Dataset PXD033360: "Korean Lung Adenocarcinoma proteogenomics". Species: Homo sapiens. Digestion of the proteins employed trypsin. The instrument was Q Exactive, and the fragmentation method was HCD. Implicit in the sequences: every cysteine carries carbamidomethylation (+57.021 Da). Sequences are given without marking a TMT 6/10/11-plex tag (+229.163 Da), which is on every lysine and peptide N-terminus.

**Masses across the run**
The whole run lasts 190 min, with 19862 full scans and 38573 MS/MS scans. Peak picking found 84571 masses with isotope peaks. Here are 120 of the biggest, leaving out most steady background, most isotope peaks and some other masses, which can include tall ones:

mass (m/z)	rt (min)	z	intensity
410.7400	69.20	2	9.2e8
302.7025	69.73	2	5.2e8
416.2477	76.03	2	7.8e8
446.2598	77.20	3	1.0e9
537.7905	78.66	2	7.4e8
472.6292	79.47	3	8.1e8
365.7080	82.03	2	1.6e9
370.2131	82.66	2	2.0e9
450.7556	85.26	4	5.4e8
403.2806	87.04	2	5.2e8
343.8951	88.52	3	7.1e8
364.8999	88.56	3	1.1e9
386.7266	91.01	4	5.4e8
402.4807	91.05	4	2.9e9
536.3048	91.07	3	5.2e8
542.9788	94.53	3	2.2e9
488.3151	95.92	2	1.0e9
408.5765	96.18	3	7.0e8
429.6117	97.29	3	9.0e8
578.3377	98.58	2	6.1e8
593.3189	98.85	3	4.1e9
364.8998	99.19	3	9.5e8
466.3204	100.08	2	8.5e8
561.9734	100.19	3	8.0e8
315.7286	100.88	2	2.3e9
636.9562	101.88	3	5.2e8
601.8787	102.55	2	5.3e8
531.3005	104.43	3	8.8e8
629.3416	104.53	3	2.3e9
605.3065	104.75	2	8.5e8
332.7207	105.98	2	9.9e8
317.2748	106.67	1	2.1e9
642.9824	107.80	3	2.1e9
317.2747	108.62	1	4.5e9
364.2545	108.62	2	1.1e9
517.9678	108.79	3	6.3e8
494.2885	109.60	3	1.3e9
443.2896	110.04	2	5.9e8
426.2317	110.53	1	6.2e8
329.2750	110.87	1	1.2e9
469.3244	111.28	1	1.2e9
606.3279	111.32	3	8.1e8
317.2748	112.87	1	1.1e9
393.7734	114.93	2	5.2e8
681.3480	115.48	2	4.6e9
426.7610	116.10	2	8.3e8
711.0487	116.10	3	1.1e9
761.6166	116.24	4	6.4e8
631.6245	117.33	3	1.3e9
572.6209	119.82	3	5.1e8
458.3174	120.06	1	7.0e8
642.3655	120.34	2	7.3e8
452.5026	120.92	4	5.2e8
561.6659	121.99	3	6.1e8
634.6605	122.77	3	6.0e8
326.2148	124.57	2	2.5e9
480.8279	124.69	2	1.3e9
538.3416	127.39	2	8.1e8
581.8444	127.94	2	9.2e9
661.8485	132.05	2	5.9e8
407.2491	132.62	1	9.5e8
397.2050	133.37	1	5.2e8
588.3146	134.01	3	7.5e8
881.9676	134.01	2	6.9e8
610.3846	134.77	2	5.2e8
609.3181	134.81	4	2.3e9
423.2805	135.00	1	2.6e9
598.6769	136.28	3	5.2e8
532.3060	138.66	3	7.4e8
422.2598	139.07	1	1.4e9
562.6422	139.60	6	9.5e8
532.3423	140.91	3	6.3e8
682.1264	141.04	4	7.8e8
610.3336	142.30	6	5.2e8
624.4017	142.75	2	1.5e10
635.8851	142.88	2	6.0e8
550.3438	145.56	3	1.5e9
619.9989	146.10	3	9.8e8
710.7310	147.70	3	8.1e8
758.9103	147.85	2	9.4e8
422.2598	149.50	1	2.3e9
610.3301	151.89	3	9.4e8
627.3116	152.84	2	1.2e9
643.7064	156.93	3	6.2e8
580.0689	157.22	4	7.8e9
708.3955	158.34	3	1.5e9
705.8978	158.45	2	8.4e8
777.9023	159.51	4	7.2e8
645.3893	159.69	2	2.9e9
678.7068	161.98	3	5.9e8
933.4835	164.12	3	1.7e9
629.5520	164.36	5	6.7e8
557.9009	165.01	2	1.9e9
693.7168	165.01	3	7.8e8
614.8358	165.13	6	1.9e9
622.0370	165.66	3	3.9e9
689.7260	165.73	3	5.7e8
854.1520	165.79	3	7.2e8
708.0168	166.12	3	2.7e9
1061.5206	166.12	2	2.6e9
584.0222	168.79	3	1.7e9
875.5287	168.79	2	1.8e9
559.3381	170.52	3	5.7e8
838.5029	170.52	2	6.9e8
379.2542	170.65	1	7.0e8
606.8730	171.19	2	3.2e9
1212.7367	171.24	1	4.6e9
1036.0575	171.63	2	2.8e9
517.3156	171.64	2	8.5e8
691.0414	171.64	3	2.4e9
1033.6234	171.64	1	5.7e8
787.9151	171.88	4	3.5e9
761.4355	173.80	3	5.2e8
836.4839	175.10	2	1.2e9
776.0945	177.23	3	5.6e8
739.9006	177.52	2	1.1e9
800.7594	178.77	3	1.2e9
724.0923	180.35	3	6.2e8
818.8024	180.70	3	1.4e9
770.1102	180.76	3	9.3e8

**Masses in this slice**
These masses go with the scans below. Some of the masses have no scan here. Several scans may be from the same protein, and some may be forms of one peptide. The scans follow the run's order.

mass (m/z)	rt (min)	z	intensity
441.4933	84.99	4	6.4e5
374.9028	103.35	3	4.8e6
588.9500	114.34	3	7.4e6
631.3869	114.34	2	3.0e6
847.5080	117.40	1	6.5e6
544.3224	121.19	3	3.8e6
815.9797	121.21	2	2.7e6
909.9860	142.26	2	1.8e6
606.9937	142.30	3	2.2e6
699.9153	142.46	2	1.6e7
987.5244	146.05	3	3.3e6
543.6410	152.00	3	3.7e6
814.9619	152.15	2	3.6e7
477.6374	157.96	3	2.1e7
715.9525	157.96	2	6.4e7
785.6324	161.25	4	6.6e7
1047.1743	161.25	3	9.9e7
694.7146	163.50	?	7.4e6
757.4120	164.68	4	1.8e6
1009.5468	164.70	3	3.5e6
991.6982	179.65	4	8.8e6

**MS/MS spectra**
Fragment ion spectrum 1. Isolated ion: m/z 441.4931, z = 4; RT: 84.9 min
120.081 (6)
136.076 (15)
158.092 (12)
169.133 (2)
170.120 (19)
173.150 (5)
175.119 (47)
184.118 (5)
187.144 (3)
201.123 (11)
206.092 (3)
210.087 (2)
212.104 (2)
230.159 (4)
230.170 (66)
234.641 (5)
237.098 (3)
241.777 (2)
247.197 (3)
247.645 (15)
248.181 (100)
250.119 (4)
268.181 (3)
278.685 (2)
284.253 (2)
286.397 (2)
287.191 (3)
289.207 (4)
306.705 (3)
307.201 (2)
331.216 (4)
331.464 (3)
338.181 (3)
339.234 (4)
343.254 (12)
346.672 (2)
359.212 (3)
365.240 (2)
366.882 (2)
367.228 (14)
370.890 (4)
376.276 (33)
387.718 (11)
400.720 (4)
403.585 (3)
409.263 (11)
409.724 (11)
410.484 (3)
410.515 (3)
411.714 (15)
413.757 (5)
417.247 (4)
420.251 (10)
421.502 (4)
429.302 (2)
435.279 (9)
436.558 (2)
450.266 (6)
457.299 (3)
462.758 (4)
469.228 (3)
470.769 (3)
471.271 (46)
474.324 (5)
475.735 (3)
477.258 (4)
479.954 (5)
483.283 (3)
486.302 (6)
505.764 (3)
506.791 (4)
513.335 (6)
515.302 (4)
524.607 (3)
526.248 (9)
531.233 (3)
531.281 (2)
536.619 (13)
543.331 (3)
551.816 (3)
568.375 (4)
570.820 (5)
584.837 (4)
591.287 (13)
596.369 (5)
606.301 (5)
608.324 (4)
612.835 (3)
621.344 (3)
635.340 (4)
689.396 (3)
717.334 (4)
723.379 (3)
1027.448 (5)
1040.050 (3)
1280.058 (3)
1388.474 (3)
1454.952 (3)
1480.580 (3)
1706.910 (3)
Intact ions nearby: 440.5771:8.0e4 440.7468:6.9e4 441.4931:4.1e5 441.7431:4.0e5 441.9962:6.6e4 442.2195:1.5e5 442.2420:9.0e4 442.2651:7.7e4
Peak annotations:
mz,ion
175.119,y(1)
331.216,y(2)
247.645,y(3)++
411.714,y(6)++
469.228,y(7)++
526.248,y(8)++
343.254,b(1)
457.299,b(2)
307.201,b(3)++
413.757,b(5)++
471.271,b(6)++
506.791,b(7)++
570.820,b(8)++
635.340,b(9)++
158.092,y(1)-NH3
477.258,y(3)-NH3
606.301,y(4)-NH3
596.369,b(3)-NH3
462.758,b(6)-NH3++
429.302,a(2)
136.076,imm Y
230.170,whole tag
Ranking:
#1 LNRVNDAQEYRR, probability 99%

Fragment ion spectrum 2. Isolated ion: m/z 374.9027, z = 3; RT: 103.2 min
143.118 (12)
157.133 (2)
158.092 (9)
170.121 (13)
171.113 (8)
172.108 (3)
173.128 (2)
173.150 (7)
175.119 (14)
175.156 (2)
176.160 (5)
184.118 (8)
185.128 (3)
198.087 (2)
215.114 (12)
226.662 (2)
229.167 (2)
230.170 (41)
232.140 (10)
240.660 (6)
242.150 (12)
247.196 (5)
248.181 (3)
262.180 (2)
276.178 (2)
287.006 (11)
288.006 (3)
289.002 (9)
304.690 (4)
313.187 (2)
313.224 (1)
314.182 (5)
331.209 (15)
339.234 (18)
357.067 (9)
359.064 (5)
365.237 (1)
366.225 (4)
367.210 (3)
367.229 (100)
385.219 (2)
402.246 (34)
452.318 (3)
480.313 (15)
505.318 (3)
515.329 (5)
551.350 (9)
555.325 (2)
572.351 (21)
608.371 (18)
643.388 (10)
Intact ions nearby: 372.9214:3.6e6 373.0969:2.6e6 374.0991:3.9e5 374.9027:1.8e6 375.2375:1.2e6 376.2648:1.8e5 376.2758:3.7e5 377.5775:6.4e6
Peak annotations:
mz,ion
175.119,y(1)
232.140,y(2)
331.209,y(3)
402.246,y(4)
515.329,y(5)
572.351,y(6)
643.388,y(7)
367.229,b(1)
184.118,b(1)++
480.313,b(2)
240.660,b(2)++
551.350,b(3)
276.178,b(3)++
608.371,b(4)
304.690,b(4)++
158.092,y(1)-NH3
215.114,y(2)-NH3
314.182,y(3)-NH3
385.219,y(4)-NH3
555.325,y(6)-NH3
339.234,a(1)
452.318,a(2)
143.118,internal GL-CO
157.133,internal LA-CO
171.113,internal GL
185.128,internal LA
242.150,internal LAG
313.187,internal AGLA
230.170,whole tag
Ranking:
#1 HLAGLAVGR, probability 99%

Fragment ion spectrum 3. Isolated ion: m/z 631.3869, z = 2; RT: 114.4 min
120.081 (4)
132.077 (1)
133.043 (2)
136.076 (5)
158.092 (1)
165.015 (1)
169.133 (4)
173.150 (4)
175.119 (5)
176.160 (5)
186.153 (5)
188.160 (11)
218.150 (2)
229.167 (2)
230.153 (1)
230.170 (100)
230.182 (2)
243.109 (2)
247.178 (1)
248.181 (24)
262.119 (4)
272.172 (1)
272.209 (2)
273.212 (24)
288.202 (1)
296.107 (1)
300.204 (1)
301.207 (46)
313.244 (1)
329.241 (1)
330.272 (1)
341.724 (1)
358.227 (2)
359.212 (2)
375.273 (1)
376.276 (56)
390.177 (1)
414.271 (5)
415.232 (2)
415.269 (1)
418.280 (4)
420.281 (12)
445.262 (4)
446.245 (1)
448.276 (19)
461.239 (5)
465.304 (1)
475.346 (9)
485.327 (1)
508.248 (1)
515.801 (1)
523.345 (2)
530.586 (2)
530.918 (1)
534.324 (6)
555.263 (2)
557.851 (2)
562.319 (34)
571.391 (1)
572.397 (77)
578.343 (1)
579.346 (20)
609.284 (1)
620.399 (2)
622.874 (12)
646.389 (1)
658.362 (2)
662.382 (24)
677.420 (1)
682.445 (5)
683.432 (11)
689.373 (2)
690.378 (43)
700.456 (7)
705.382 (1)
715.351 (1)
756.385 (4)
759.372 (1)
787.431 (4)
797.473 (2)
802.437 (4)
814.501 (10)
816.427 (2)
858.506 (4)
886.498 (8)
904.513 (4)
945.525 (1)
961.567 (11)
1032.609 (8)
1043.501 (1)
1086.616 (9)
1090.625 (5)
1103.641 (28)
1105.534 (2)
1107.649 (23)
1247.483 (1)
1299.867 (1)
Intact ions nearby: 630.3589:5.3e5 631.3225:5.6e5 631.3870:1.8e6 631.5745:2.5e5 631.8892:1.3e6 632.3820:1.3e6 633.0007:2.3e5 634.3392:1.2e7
Peak annotations:
mz,ion
376.276,y(1)
475.346,y(2)
572.397,y(3)
700.456,y(4)
814.501,y(5)
961.567,y(6)
301.207,b(1)
448.276,b(2)
562.319,b(3)
690.378,b(4)
787.431,b(5)
886.498,b(6)
682.445,y(4)-H2O
683.432,y(4)-NH3
797.473,y(5)-NH3
273.212,a(1)
420.281,a(2)
534.324,a(3)
662.382,a(4)
858.506,a(6)
622.874,p-NH3++
243.109,internal NQ
262.119,internal FN
390.177,internal FNQ
120.081,imm F
230.170,whole tag
Ranking:
#1 AFNQPVK, probability 99%

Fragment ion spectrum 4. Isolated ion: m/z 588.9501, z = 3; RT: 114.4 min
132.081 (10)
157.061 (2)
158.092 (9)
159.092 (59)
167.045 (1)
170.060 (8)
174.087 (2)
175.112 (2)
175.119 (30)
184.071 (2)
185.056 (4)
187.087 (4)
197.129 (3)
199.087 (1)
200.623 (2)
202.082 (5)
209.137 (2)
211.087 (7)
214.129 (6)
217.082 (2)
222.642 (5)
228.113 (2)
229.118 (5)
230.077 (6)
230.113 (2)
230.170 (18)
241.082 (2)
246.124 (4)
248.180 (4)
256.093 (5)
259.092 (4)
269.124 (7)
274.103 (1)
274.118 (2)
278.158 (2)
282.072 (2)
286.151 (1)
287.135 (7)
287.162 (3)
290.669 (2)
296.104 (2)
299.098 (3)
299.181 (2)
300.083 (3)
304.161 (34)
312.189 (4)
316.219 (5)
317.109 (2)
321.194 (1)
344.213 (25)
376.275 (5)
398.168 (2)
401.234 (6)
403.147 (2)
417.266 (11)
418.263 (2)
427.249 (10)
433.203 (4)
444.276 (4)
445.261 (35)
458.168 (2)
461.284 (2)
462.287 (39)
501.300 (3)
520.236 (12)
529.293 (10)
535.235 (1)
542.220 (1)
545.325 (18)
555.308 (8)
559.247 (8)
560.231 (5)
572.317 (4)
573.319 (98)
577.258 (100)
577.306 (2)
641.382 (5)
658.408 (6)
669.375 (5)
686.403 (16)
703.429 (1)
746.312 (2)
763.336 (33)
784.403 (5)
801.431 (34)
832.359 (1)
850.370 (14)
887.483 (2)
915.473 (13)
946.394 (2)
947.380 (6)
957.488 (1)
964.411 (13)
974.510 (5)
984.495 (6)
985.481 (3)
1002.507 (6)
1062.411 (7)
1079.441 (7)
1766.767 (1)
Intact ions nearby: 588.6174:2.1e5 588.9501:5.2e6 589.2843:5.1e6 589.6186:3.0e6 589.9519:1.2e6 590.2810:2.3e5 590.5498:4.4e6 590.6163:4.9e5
Peak annotations:
mz,ion
175.119,y(1)
304.161,y(2)
433.203,y(3)
520.236,y(4)
577.258,y(5)
763.336,y(6)
850.370,y(7)
964.411,y(8)
1079.441,y(9)
344.213,b(1)
445.261,b(2)
573.319,b(3)
686.403,b(4)
801.431,b(5)
915.473,b(6)
1002.507,b(7)
158.092,y(1)-NH3
286.151,y(2)-H2O
287.135,y(2)-NH3
559.247,y(5)-H2O
560.231,y(5)-NH3
746.312,y(6)-NH3
832.359,y(7)-H2O
946.394,y(8)-H2O
947.380,y(8)-NH3
1062.411,y(9)-NH3
427.249,b(2)-H2O
555.308,b(3)-H2O
669.375,b(4)-NH3
784.403,b(5)-NH3
984.495,b(7)-H2O
985.481,b(7)-NH3
316.219,a(1)
417.266,a(2)
545.325,a(3)
658.408,a(4)
887.483,a(6)
974.510,a(7)
174.087,internal NS-CO
184.071,internal NS-H2O
202.082,internal NS
217.082,internal SE
229.118,internal ID
230.077,internal DN
230.113,internal TQ
241.082,internal EE-H2O
246.124,internal SW-CO
256.093,internal GSE-H2O
259.092,internal EE
274.103,internal GSE
274.118,internal SW
299.098,internal DNS-H2O
317.109,internal DNS
403.147,internal GSEE
159.092,imm W
230.170,whole tag
Ranking:
#1 NTQIDNSWGSEER, probability 99%

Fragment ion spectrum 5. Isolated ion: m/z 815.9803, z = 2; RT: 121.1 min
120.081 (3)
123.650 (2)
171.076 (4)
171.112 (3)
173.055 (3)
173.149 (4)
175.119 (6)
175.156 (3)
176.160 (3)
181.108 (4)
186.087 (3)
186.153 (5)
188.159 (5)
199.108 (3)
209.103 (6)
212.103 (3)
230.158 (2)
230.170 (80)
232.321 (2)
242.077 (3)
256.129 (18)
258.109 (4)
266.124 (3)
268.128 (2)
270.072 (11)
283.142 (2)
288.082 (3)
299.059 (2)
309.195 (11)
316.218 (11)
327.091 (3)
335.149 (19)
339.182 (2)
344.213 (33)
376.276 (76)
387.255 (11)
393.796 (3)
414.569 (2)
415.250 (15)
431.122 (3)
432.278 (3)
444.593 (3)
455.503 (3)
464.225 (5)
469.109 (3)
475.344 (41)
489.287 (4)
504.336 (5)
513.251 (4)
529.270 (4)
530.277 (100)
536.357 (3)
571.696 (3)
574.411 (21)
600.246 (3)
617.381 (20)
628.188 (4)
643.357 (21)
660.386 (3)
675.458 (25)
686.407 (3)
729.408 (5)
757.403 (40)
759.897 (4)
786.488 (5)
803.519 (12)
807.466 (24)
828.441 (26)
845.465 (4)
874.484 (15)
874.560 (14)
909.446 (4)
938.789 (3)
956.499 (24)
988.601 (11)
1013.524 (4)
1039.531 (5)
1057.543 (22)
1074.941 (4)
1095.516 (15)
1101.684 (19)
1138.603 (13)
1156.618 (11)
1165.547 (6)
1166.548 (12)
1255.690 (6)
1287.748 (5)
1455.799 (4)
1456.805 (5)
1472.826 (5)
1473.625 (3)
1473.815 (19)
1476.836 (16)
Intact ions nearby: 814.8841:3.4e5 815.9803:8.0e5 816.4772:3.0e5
Peak annotations:
mz,ion
376.276,y(1)
475.344,y(2)
574.411,y(3)
675.458,y(4)
803.519,y(5)
874.560,y(6)
988.601,y(7)
1101.684,y(8)
1287.748,y(10)
344.213,b(1)
415.250,b(2)
530.277,b(3)
643.357,b(4)
757.403,b(5)
828.441,b(6)
956.499,b(7)
1057.543,b(8)
1156.618,b(9)
1255.690,b(10)
786.488,y(5)-NH3
513.251,b(3)-NH3
1039.531,b(8)-H2O
1138.603,b(9)-H2O
316.218,a(1)
387.255,a(2)
729.408,a(5)
807.466,p-NH3++
186.087,internal NA
230.170,whole tag
Ranking:
#1 NADLNAQTVVK, probability 99%

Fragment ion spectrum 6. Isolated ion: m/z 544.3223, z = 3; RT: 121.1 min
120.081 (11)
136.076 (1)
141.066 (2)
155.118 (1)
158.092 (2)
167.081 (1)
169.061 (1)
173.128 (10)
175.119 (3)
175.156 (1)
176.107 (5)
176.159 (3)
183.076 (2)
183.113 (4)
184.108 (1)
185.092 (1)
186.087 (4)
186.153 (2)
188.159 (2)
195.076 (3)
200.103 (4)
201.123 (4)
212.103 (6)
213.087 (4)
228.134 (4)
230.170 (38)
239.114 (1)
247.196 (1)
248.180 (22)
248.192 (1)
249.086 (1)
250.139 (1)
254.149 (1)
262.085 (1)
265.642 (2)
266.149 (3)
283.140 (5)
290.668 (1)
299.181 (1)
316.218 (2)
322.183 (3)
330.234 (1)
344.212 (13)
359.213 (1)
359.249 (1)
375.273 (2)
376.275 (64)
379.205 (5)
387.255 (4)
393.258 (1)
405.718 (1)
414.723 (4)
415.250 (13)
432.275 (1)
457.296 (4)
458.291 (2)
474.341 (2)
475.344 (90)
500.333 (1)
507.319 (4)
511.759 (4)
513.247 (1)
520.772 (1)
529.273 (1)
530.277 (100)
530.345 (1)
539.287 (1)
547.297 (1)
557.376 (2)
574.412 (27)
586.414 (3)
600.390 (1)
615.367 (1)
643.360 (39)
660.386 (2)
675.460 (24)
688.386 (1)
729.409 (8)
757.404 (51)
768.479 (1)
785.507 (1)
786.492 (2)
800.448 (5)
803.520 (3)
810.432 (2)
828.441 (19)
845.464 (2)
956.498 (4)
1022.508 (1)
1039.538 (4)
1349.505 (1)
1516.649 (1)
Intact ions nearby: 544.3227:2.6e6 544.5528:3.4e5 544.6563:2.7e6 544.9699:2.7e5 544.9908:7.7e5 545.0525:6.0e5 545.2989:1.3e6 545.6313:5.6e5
Same neutral mass as scan 5, at another charge and at about the same time. The peaks in common include that scan's b(5), b(6), b(7), y(1), y(2), y(3), y(4) and y(5).
Peak annotations:
mz,ion
376.275,y(1)
475.344,y(2)
574.412,y(3)
675.460,y(4)
803.520,y(5)
344.212,b(1)
415.250,b(2)
530.277,b(3)
643.360,b(4)
757.404,b(5)
828.441,b(6)
956.498,b(7)
359.249,y(1)-NH3
785.507,y(5)-H2O
786.492,y(5)-NH3
393.258,y(5)-H2O++
513.247,b(3)-NH3
810.432,b(6)-H2O
1039.538,b(8)-H2O
316.218,a(1)
387.255,a(2)
615.367,a(4)
729.409,a(5)
800.448,a(6)
158.092,internal NA-CO
173.128,internal TV-CO
183.113,internal TV-H2O
186.087,internal NA
200.103,internal AQ
201.123,internal TV
228.134,internal LN
230.170,whole tag
Ranking:
#1 NADLNAQTVVK, probability 99%

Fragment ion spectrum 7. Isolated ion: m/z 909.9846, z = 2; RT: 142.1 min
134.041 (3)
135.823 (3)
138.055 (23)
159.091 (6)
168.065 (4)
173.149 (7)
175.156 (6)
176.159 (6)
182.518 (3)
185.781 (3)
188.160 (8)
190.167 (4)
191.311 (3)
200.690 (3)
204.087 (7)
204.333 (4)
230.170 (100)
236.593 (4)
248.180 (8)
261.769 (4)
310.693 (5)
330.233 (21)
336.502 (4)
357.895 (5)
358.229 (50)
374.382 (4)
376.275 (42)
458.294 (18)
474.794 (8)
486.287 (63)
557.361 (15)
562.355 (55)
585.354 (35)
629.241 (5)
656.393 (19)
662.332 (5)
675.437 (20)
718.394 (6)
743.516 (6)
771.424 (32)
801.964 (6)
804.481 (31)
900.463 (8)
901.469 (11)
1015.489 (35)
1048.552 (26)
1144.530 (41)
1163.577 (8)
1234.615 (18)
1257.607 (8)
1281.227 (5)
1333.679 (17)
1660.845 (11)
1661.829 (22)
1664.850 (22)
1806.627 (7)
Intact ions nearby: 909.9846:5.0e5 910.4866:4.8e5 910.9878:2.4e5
Peak annotations:
mz,ion
376.275,y(1)
562.355,y(2)
675.437,y(3)
804.481,y(4)
1048.552,y(6)
1163.577,y(7)
1234.615,y(8)
1333.679,y(9)
358.229,b(1)
486.287,b(2)
585.354,b(3)
656.393,b(4)
771.424,b(5)
900.463,b(6)
1015.489,b(7)
1144.530,b(8)
1257.607,b(9)
330.233,a(1)
458.294,a(2)
557.361,a(3)
901.469,p-NH3++
159.091,imm W
230.170,whole tag
Ranking:
#1 QQVADEDEIWK, probability 99%

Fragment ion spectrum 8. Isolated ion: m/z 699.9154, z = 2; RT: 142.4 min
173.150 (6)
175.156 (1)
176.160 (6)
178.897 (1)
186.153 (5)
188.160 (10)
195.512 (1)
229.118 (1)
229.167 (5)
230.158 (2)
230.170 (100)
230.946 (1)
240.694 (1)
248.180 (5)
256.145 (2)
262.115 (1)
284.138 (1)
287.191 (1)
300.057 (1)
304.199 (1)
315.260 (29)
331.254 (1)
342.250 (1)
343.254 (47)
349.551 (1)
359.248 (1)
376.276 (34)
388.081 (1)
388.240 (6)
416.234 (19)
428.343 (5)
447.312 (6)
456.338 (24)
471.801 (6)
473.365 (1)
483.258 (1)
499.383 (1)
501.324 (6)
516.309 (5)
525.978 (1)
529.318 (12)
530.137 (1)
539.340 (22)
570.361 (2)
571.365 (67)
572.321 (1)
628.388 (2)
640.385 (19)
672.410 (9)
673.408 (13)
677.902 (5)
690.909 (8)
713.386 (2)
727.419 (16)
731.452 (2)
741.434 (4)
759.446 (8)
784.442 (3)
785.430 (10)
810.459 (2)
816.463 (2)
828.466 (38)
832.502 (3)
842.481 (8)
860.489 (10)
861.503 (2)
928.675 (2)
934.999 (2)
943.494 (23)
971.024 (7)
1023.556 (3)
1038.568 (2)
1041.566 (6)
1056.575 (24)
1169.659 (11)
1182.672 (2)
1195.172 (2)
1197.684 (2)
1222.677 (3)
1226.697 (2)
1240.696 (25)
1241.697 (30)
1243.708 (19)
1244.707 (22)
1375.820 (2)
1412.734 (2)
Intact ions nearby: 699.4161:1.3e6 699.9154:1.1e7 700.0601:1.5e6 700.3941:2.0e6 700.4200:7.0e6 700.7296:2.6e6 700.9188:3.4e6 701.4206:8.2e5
Peak annotations:
mz,ion
376.276,y(1)
539.340,y(2)
640.385,y(3)
727.419,y(4)
828.466,y(5)
943.494,y(6)
1056.575,y(7)
343.254,b(1)
456.338,b(2)
571.365,b(3)
672.410,b(4)
759.446,b(5)
860.489,b(6)
1023.556,b(7)
359.248,y(1)-NH3
810.459,y(5)-H2O
1038.568,y(7)-H2O
741.434,b(5)-H2O
842.481,b(6)-H2O
315.260,a(1)
428.343,a(2)
731.452,a(5)
832.502,a(6)
690.909,p-H2O++
229.118,internal LD
230.170,whole tag
Ranking:
#1 LLDTSTYK, probability 99%

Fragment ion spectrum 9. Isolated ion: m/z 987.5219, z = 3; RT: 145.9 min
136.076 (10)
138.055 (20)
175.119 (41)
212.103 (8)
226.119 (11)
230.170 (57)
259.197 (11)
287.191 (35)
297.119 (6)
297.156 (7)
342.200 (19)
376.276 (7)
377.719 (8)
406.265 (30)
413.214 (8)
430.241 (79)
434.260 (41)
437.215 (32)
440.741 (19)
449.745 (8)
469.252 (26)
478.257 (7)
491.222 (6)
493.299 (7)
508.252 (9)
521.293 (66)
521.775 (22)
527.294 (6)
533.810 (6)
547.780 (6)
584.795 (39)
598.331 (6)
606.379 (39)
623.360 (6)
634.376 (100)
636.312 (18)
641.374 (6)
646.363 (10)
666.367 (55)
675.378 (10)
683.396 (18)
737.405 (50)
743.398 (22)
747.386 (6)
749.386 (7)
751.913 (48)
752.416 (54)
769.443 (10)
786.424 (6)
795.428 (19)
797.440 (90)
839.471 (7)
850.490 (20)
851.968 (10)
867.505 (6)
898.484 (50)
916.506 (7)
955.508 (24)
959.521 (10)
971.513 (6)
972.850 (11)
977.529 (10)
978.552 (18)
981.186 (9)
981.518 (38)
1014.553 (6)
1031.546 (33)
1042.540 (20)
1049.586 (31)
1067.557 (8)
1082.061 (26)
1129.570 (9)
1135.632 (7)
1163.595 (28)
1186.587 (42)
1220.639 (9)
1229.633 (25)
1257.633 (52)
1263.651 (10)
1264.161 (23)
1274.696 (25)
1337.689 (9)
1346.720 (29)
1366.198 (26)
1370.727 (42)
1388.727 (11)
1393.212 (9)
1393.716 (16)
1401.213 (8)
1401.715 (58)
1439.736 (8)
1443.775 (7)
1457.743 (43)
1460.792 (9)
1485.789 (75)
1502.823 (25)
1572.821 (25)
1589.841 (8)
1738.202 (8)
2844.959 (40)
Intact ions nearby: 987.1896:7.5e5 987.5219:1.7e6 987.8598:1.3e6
Peak annotations:
mz,ion
175.119,y(1)
430.241,y(4)
683.396,y(6)
342.200,y(6)++
377.719,y(7)++
867.505,y(8)
533.810,y(10)++
646.363,y(12)++
1502.823,y(15)
751.913,y(15)++
1589.841,y(16)
795.428,y(16)++
851.968,y(17)++
959.521,y(20)++
1031.546,y(22)++
1082.061,y(23)++
1163.595,y(24)++
1263.651,y(26)++
287.191,b(1)
434.260,b(2)
521.293,b(3)
634.376,b(4)
797.440,b(5)
898.484,b(6)
955.508,b(7)
1042.540,b(8)
1129.570,b(9)
1186.587,b(10)
1257.633,b(11)
1370.727,b(12)
1457.743,b(13)
1393.212,b(27)++
413.214,y(4)-NH3
666.367,y(6)-NH3
737.405,y(7)-NH3
850.490,y(8)-NH3
978.552,y(9)-NH3
1049.586,y(10)-NH3
1274.696,y(12)-NH3
1388.727,y(14)-NH3
1485.789,y(15)-NH3
743.398,y(15)-NH3++
1572.821,y(16)-NH3
786.424,y(16)-H2O++
1439.736,b(13)-H2O
259.197,a(1)
406.265,a(2)
493.299,a(3)
606.379,a(4)
769.443,a(5)
1229.633,a(11)
981.186,p-H2O+++
981.518,p-NH3+++
212.103,internal PGG
226.119,internal PQ
297.156,internal PQA
437.215,internal PGGPQ
508.252,internal PGGPQA
136.076,imm Y
230.170,whole tag
752.416,y(15)++ iso1
1264.161,y(26)++ iso1
1393.716,b(27)++ iso1
Ranking:
#1 GFSLYTGSSGALSPGGPQAQIAPRPASR picked at isotope +1, probability 99%

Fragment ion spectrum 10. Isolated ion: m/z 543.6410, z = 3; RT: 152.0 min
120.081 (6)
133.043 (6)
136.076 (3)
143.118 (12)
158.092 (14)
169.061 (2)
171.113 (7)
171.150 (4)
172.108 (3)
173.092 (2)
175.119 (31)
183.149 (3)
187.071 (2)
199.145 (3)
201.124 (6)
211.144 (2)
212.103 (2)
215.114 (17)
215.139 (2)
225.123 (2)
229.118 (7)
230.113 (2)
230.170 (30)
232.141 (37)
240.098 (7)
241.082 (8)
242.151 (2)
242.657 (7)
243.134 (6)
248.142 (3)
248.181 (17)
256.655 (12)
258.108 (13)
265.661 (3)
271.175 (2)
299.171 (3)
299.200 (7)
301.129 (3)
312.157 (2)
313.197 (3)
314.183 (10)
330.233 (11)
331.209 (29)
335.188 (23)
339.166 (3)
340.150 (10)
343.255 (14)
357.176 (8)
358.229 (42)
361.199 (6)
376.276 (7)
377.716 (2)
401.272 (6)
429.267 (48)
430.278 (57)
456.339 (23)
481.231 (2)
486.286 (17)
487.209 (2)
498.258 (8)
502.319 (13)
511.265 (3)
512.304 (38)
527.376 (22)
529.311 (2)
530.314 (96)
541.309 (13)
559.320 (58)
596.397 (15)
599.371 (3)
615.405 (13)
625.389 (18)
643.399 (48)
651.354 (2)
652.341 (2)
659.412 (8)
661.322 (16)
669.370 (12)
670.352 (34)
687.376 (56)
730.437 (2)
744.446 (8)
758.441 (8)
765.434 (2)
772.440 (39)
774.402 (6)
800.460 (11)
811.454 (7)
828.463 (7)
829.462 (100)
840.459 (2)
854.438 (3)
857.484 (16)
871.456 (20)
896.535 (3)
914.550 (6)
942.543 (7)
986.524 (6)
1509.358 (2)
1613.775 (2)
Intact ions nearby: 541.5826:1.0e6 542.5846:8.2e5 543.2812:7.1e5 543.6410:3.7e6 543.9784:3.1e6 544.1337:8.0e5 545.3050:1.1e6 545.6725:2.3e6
Peak annotations:
mz,ion
175.119,y(1)
232.141,y(2)
331.209,y(3)
430.278,y(4)
559.320,y(5)
687.376,y(6)
800.460,y(7)
857.484,y(8)
986.524,y(9)
358.229,b(1)
429.267,b(2)
530.314,b(3)
643.399,b(4)
772.440,b(5)
829.462,b(6)
942.543,b(7)
158.092,y(1)-NH3
215.114,y(2)-NH3
313.197,y(3)-H2O
314.183,y(3)-NH3
541.309,y(5)-H2O
669.370,y(6)-H2O
670.352,y(6)-NH3
335.188,y(6)-H2O++
840.459,y(8)-NH3
512.304,b(3)-H2O
625.389,b(4)-H2O
811.454,b(6)-H2O
330.233,a(1)
401.272,a(2)
502.319,a(3)
615.405,a(4)
744.446,a(5)
914.550,a(7)
143.118,internal GL-CO
169.061,internal EG-H2O
171.113,internal GL
171.150,internal VV-CO
173.092,internal AT
187.071,internal EG
199.145,internal VV
201.124,internal EV-CO
215.139,internal TL
225.123,internal LE-H2O
229.118,internal EV
230.113,internal QE-CO
240.098,internal QE-H2O
242.151,internal LQ
243.134,internal LE
258.108,internal QE
299.171,internal GLQ
339.166,internal QEV-H2O
357.176,internal QEV
230.170,whole tag
Ranking:
#1 QATLEGLQEVVGR, probability 90%

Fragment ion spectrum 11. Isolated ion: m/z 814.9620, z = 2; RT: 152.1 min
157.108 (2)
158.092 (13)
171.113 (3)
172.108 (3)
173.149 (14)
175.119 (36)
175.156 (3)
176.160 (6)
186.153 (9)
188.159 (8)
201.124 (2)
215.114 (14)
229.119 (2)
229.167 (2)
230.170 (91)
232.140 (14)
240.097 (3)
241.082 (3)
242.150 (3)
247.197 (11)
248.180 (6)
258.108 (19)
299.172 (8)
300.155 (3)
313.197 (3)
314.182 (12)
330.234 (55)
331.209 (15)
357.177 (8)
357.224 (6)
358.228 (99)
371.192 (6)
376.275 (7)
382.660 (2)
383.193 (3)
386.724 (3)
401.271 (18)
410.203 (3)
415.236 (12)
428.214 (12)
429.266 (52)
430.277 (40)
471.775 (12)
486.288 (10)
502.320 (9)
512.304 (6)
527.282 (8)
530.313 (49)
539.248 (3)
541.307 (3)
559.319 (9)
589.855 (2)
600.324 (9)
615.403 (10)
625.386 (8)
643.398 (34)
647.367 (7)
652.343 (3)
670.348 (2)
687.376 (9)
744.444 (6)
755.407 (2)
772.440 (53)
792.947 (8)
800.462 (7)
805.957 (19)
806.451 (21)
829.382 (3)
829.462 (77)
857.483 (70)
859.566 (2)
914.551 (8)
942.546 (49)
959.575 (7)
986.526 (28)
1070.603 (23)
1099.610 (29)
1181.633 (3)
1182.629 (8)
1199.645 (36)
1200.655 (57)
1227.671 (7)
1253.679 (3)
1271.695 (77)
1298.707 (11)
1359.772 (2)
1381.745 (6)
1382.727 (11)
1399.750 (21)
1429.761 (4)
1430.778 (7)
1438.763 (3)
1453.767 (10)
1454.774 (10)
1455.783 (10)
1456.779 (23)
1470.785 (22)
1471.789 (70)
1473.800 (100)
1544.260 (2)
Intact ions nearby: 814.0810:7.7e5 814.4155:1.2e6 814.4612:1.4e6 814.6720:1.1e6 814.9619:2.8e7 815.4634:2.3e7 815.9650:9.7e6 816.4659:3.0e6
Same neutral mass as scan 10, at another charge and at about the same time. Shared peaks include scan 10's y(2), y(3), y(4), y(5), y(6), y(7), y(8) and y(9).
Peak annotations:
mz,ion
175.119,y(1)
232.140,y(2)
331.209,y(3)
430.277,y(4)
559.319,y(5)
687.376,y(6)
800.462,y(7)
857.483,y(8)
986.526,y(9)
1099.610,y(10)
1200.655,y(11)
1271.695,y(12)
358.228,b(1)
429.266,b(2)
530.313,b(3)
643.398,b(4)
772.440,b(5)
829.462,b(6)
942.546,b(7)
1070.603,b(8)
1199.645,b(9)
1298.707,b(10)
157.108,y(1)-H2O
158.092,y(1)-NH3
215.114,y(2)-NH3
313.197,y(3)-H2O
314.182,y(3)-NH3
541.307,y(5)-H2O
670.348,y(6)-NH3
1253.679,y(12)-H2O
512.304,b(3)-H2O
625.386,b(4)-H2O
755.407,b(5)-NH3
1181.633,b(9)-H2O
1182.629,b(9)-NH3
330.234,a(1)
401.271,a(2)
502.320,a(3)
615.403,a(4)
744.444,a(5)
914.551,a(7)
805.957,p-H2O++
806.451,p-NH3++
171.113,internal GL
201.124,internal EV-CO
229.119,internal EV
240.097,internal QE-H2O
242.150,internal LQ
258.108,internal QE
299.172,internal GLQ
300.155,internal LEG
357.177,internal QEV
371.192,internal LQE
428.214,internal EGLQ
230.170,whole tag
Ranking:
#1 QATLEGLQEVVGR, probability 99%

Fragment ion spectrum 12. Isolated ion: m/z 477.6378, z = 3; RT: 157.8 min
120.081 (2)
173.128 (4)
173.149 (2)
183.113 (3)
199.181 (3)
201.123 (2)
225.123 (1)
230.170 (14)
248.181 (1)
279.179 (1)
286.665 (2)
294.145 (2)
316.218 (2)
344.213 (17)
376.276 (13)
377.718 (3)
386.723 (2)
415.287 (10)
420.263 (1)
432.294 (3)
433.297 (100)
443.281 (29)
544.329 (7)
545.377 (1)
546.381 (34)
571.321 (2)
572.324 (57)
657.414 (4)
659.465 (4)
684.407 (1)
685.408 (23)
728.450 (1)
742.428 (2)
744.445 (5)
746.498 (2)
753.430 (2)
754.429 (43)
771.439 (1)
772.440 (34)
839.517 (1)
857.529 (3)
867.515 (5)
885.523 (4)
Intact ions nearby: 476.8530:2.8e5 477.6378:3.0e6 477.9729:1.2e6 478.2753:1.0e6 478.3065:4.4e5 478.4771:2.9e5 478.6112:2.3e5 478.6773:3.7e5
Peak annotations:
mz,ion
376.276,y(1)
433.297,y(2)
546.381,y(3)
659.465,y(4)
746.498,y(5)
344.213,b(1)
443.281,b(2)
572.324,b(3)
685.408,b(4)
772.440,b(5)
885.523,b(6)
754.429,b(5)-H2O
867.515,b(6)-H2O
316.218,a(1)
415.287,a(2)
544.329,a(3)
657.414,a(4)
744.445,a(5)
857.529,a(6)
173.128,internal LS-CO
183.113,internal LS-H2O
201.123,internal LS
230.170,whole tag
Ranking:
#1 NVELSLLGK, probability 99%

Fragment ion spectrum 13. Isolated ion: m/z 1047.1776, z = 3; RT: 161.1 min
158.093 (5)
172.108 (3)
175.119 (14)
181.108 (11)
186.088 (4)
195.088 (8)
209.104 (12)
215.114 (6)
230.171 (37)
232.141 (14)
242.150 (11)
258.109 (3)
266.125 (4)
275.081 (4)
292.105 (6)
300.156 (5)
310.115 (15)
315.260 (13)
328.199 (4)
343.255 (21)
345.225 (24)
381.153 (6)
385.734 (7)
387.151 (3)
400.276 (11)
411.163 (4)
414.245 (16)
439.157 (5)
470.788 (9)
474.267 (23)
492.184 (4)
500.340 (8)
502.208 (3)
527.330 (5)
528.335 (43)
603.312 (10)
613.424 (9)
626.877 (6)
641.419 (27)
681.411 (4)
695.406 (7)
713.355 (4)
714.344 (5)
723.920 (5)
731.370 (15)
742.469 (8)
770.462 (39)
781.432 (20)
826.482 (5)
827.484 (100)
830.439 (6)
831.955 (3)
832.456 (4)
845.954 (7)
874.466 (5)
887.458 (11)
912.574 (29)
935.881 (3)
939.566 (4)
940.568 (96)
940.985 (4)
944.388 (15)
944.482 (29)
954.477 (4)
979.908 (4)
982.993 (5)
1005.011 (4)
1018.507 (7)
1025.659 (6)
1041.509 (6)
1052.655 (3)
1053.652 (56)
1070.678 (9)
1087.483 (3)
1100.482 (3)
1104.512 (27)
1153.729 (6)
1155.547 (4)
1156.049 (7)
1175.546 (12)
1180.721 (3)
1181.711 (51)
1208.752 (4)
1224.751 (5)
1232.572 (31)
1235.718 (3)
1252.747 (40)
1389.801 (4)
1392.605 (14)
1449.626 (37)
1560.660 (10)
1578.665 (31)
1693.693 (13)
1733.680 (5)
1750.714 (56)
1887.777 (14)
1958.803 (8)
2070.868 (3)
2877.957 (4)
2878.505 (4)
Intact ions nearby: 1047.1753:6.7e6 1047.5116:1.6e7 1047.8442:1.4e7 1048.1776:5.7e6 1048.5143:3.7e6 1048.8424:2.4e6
Peak annotations:
mz,ion
175.119,y(1)
232.141,y(2)
345.225,y(3)
474.267,y(4)
603.312,y(5)
731.370,y(6)
830.439,y(7)
887.458,y(8)
944.482,y(9)
1104.512,y(10)
1175.546,y(11)
1232.572,y(12)
1392.605,y(13)
1449.626,y(14)
1578.665,y(15)
1693.693,y(16)
1750.714,y(17)
1887.777,y(18)
944.388,y(18)++
1958.803,y(19)
979.908,y(19)++
1100.482,y(21)++
343.255,b(1)
400.276,b(2)
528.335,b(3)
641.419,b(4)
770.462,b(5)
827.484,b(6)
940.568,b(7)
1053.652,b(8)
1181.711,b(9)
1252.747,b(10)
1389.801,b(11)
695.406,b(11)++
723.920,b(12)++
781.432,b(13)++
845.954,b(14)++
874.466,b(15)++
954.477,b(16)++
982.993,b(17)++
1018.507,b(18)++
1155.547,b(21)++
158.093,y(1)-NH3
215.114,y(2)-NH3
328.199,y(3)-NH3
713.355,y(6)-H2O
714.344,y(6)-NH3
1087.483,y(10)-NH3
1560.660,y(15)-H2O
1733.680,y(17)-NH3
935.881,y(18)-NH3++
1235.718,b(10)-NH3
315.260,a(1)
500.340,a(3)
613.424,a(4)
742.469,a(5)
912.574,a(7)
1025.659,a(8)
1224.751,a(10)
1041.509,p-NH3+++
181.108,internal AH-CO
186.088,internal GQ
195.088,internal HG
209.104,internal AH
242.150,internal QL
258.109,internal QE
266.125,internal AHG
275.081,internal GCG
300.156,internal LEG
310.115,internal HGD
381.153,internal AHGD
387.151,internal QEE
439.157,internal HGDE
230.171,whole tag
1156.049,b(21)++ iso1
Ranking:
#1 LGQLEGLLQAHGDEGCGACGGVQEELGR, probability 99%

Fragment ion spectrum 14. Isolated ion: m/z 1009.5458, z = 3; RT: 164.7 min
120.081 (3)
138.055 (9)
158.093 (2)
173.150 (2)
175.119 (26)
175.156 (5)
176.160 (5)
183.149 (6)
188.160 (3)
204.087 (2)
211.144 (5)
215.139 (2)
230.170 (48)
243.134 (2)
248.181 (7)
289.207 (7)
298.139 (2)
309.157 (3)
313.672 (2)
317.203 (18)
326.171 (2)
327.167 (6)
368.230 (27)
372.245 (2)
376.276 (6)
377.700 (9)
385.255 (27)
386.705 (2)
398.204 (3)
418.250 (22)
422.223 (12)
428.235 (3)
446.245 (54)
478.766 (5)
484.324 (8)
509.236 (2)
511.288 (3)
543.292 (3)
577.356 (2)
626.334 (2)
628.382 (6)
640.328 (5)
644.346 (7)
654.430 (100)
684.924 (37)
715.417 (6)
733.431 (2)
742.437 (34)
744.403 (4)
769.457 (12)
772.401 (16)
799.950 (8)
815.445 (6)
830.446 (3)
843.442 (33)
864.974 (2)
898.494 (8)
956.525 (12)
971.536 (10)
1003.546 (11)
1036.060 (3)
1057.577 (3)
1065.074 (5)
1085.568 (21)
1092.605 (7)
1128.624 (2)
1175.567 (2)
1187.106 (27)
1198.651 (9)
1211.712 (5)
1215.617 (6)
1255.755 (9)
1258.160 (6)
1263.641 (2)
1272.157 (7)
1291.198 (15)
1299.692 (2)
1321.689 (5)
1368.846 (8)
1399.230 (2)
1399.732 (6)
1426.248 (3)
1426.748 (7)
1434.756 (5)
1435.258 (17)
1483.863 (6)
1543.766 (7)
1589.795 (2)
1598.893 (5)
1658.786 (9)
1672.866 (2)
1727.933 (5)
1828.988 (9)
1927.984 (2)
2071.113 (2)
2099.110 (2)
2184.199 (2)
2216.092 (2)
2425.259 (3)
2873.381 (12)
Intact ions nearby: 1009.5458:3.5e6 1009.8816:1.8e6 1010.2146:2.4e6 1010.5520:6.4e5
Peak annotations:
mz,ion
175.119,y(1)
385.255,y(3)
484.324,y(4)
654.430,y(6)
769.457,y(7)
898.494,y(8)
1255.755,y(9)
628.382,y(9)++
1368.846,y(10)
684.924,y(10)++
1483.863,y(11)
742.437,y(11)++
1598.893,y(12)
799.950,y(12)++
1727.933,y(13)
1828.988,y(14)
971.536,y(15)++
2071.113,y(16)
1036.060,y(16)++
2184.199,y(17)
1092.605,y(17)++
1291.198,y(21)++
317.203,b(1)
446.245,b(2)
543.292,b(3)
644.346,b(4)
772.401,b(5)
843.442,b(6)
956.525,b(7)
1085.568,b(8)
1198.651,b(9)
1299.692,b(10)
1543.766,b(12)
1658.786,b(13)
1065.074,b(15)++
1187.106,b(17)++
1215.617,b(18)++
1272.157,b(19)++
1321.689,b(20)++
158.093,y(1)-NH3
368.230,y(3)-NH3
733.431,y(11)-H2O++
428.235,b(2)-H2O
626.334,b(4)-H2O
1263.641,b(19)-NH3++
289.207,a(1)
418.250,a(2)
815.445,a(6)
1057.577,a(8)
1003.546,p-H2O+++
183.149,internal PL-CO
211.144,internal PL
215.139,internal LT
243.134,internal LE
309.157,internal PTQ-H2O
327.167,internal PTQ
398.204,internal PTQA
511.288,internal PTQAL
640.328,internal PTQALE
715.417,internal DIKE
230.170,whole tag
Ranking:
#1 SEPTQALELTEDDIKEDGIVPLR, probability 99%

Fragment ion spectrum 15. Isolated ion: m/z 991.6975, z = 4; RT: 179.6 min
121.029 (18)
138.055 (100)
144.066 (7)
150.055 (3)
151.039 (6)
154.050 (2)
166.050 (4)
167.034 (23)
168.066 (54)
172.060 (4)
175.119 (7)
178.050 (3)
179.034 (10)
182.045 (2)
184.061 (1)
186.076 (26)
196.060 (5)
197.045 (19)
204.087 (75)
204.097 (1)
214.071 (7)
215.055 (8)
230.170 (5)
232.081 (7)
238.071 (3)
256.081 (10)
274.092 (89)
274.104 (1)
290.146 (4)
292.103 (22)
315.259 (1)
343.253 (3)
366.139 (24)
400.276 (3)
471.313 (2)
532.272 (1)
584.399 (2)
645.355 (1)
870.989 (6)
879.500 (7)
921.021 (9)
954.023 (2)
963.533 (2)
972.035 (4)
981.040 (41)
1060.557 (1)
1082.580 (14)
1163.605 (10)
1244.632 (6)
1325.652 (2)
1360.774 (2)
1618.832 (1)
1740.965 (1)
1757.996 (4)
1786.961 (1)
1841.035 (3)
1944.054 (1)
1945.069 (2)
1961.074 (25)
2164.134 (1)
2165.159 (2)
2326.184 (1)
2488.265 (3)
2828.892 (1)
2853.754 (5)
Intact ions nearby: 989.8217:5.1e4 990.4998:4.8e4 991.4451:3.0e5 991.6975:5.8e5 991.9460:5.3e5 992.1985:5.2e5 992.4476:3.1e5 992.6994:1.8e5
Peak annotations:
mz,ion
175.119,y(1)
290.146,y(2)
532.272,y(4)
645.355,y(5)
1060.557,y(9)
343.253,b(1)
400.276,b(2)
471.313,b(3)
584.399,b(4)
315.259,a(1)
138.055,HexNAc fragment
144.066,HexNAc fragment
168.066,HexNAc-2H2O
186.076,HexNAc-H2O
204.087,HexNAc
274.092,NeuAc-H2O
292.103,NeuAc
366.139,HexHexNAc
879.500,Y0++
981.040,Y1++
1082.580,Y2++
1163.605,Y3++
1244.632,Y4++
1325.652,Y5++
1757.996,Y0
1961.074,Y1
2488.265,Y4
230.170,whole tag
Ranking:
#1 LGALN(HexNAc4Hex5NeuAc2)SSLQLLEDR picked at isotope +1, probability 90%

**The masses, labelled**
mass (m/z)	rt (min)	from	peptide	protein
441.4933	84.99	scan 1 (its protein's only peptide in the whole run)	LNRVNDAQEYRR	FETUB (rests on one peptide)
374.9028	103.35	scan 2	HLAGLAVGR	EMILIN1
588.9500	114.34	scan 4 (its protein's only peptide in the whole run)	NTQIDNSWGSEER	LGALS9 (rests on one peptide)
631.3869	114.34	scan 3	AFNQPVK	TXNL1
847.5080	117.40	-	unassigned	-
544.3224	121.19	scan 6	NADLNAQTVVK	PRRC2C
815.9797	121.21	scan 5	NADLNAQTVVK	PRRC2C
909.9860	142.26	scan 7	QQVADEDEIWK	PRRC2C
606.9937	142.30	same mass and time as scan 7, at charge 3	QQVADEDEIWK	PRRC2C
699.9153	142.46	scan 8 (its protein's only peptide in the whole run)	LLDTSTYK	PMVK (rests on one peptide)
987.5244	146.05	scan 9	GFSLYTGSSGALSPGGPQAQIAPRPASR picked at isotope +1	EMILIN1
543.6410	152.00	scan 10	QATLEGLQEVVGR	EMILIN1
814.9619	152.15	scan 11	QATLEGLQEVVGR	EMILIN1
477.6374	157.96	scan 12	NVELSLLGK	RPL9
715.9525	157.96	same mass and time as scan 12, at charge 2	NVELSLLGK	RPL9
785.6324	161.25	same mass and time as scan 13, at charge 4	LGQLEGLLQAHGDEGCGACGGVQEELGR	EMILIN1
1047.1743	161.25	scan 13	LGQLEGLLQAHGDEGCGACGGVQEELGR	EMILIN1
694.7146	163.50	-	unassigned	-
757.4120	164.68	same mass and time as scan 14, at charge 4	SEPTQALELTEDDIKEDGIVPLR	TXNL1
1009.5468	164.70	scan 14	SEPTQALELTEDDIKEDGIVPLR	TXNL1
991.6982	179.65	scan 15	LGALN(HexNAc4Hex5NeuAc2)SSLQLLEDR picked at isotope +1	EMILIN1

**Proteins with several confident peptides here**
- Scans 2, 9, 10, 11, 13 and 15: 5 peptides of EMILIN-1 (EMILIN1, Q9Y6C2). These scans cover residues 28-55, 339-347, 529-541, 567-594 and 790-803 of its 1016 residues.
- Scans 3 and 14: 2 peptides of Thioredoxin-like protein 1 (TXNL1, O43396). These scans cover residues 170-176 and 212-234 of its 289 residues.
- Scans 5, 6 and 7: 2 peptides of Protein PRRC2C (PRRC2C, Q9Y520). These scans cover residues 436-446 and 1516-1526 of its 2896 residues.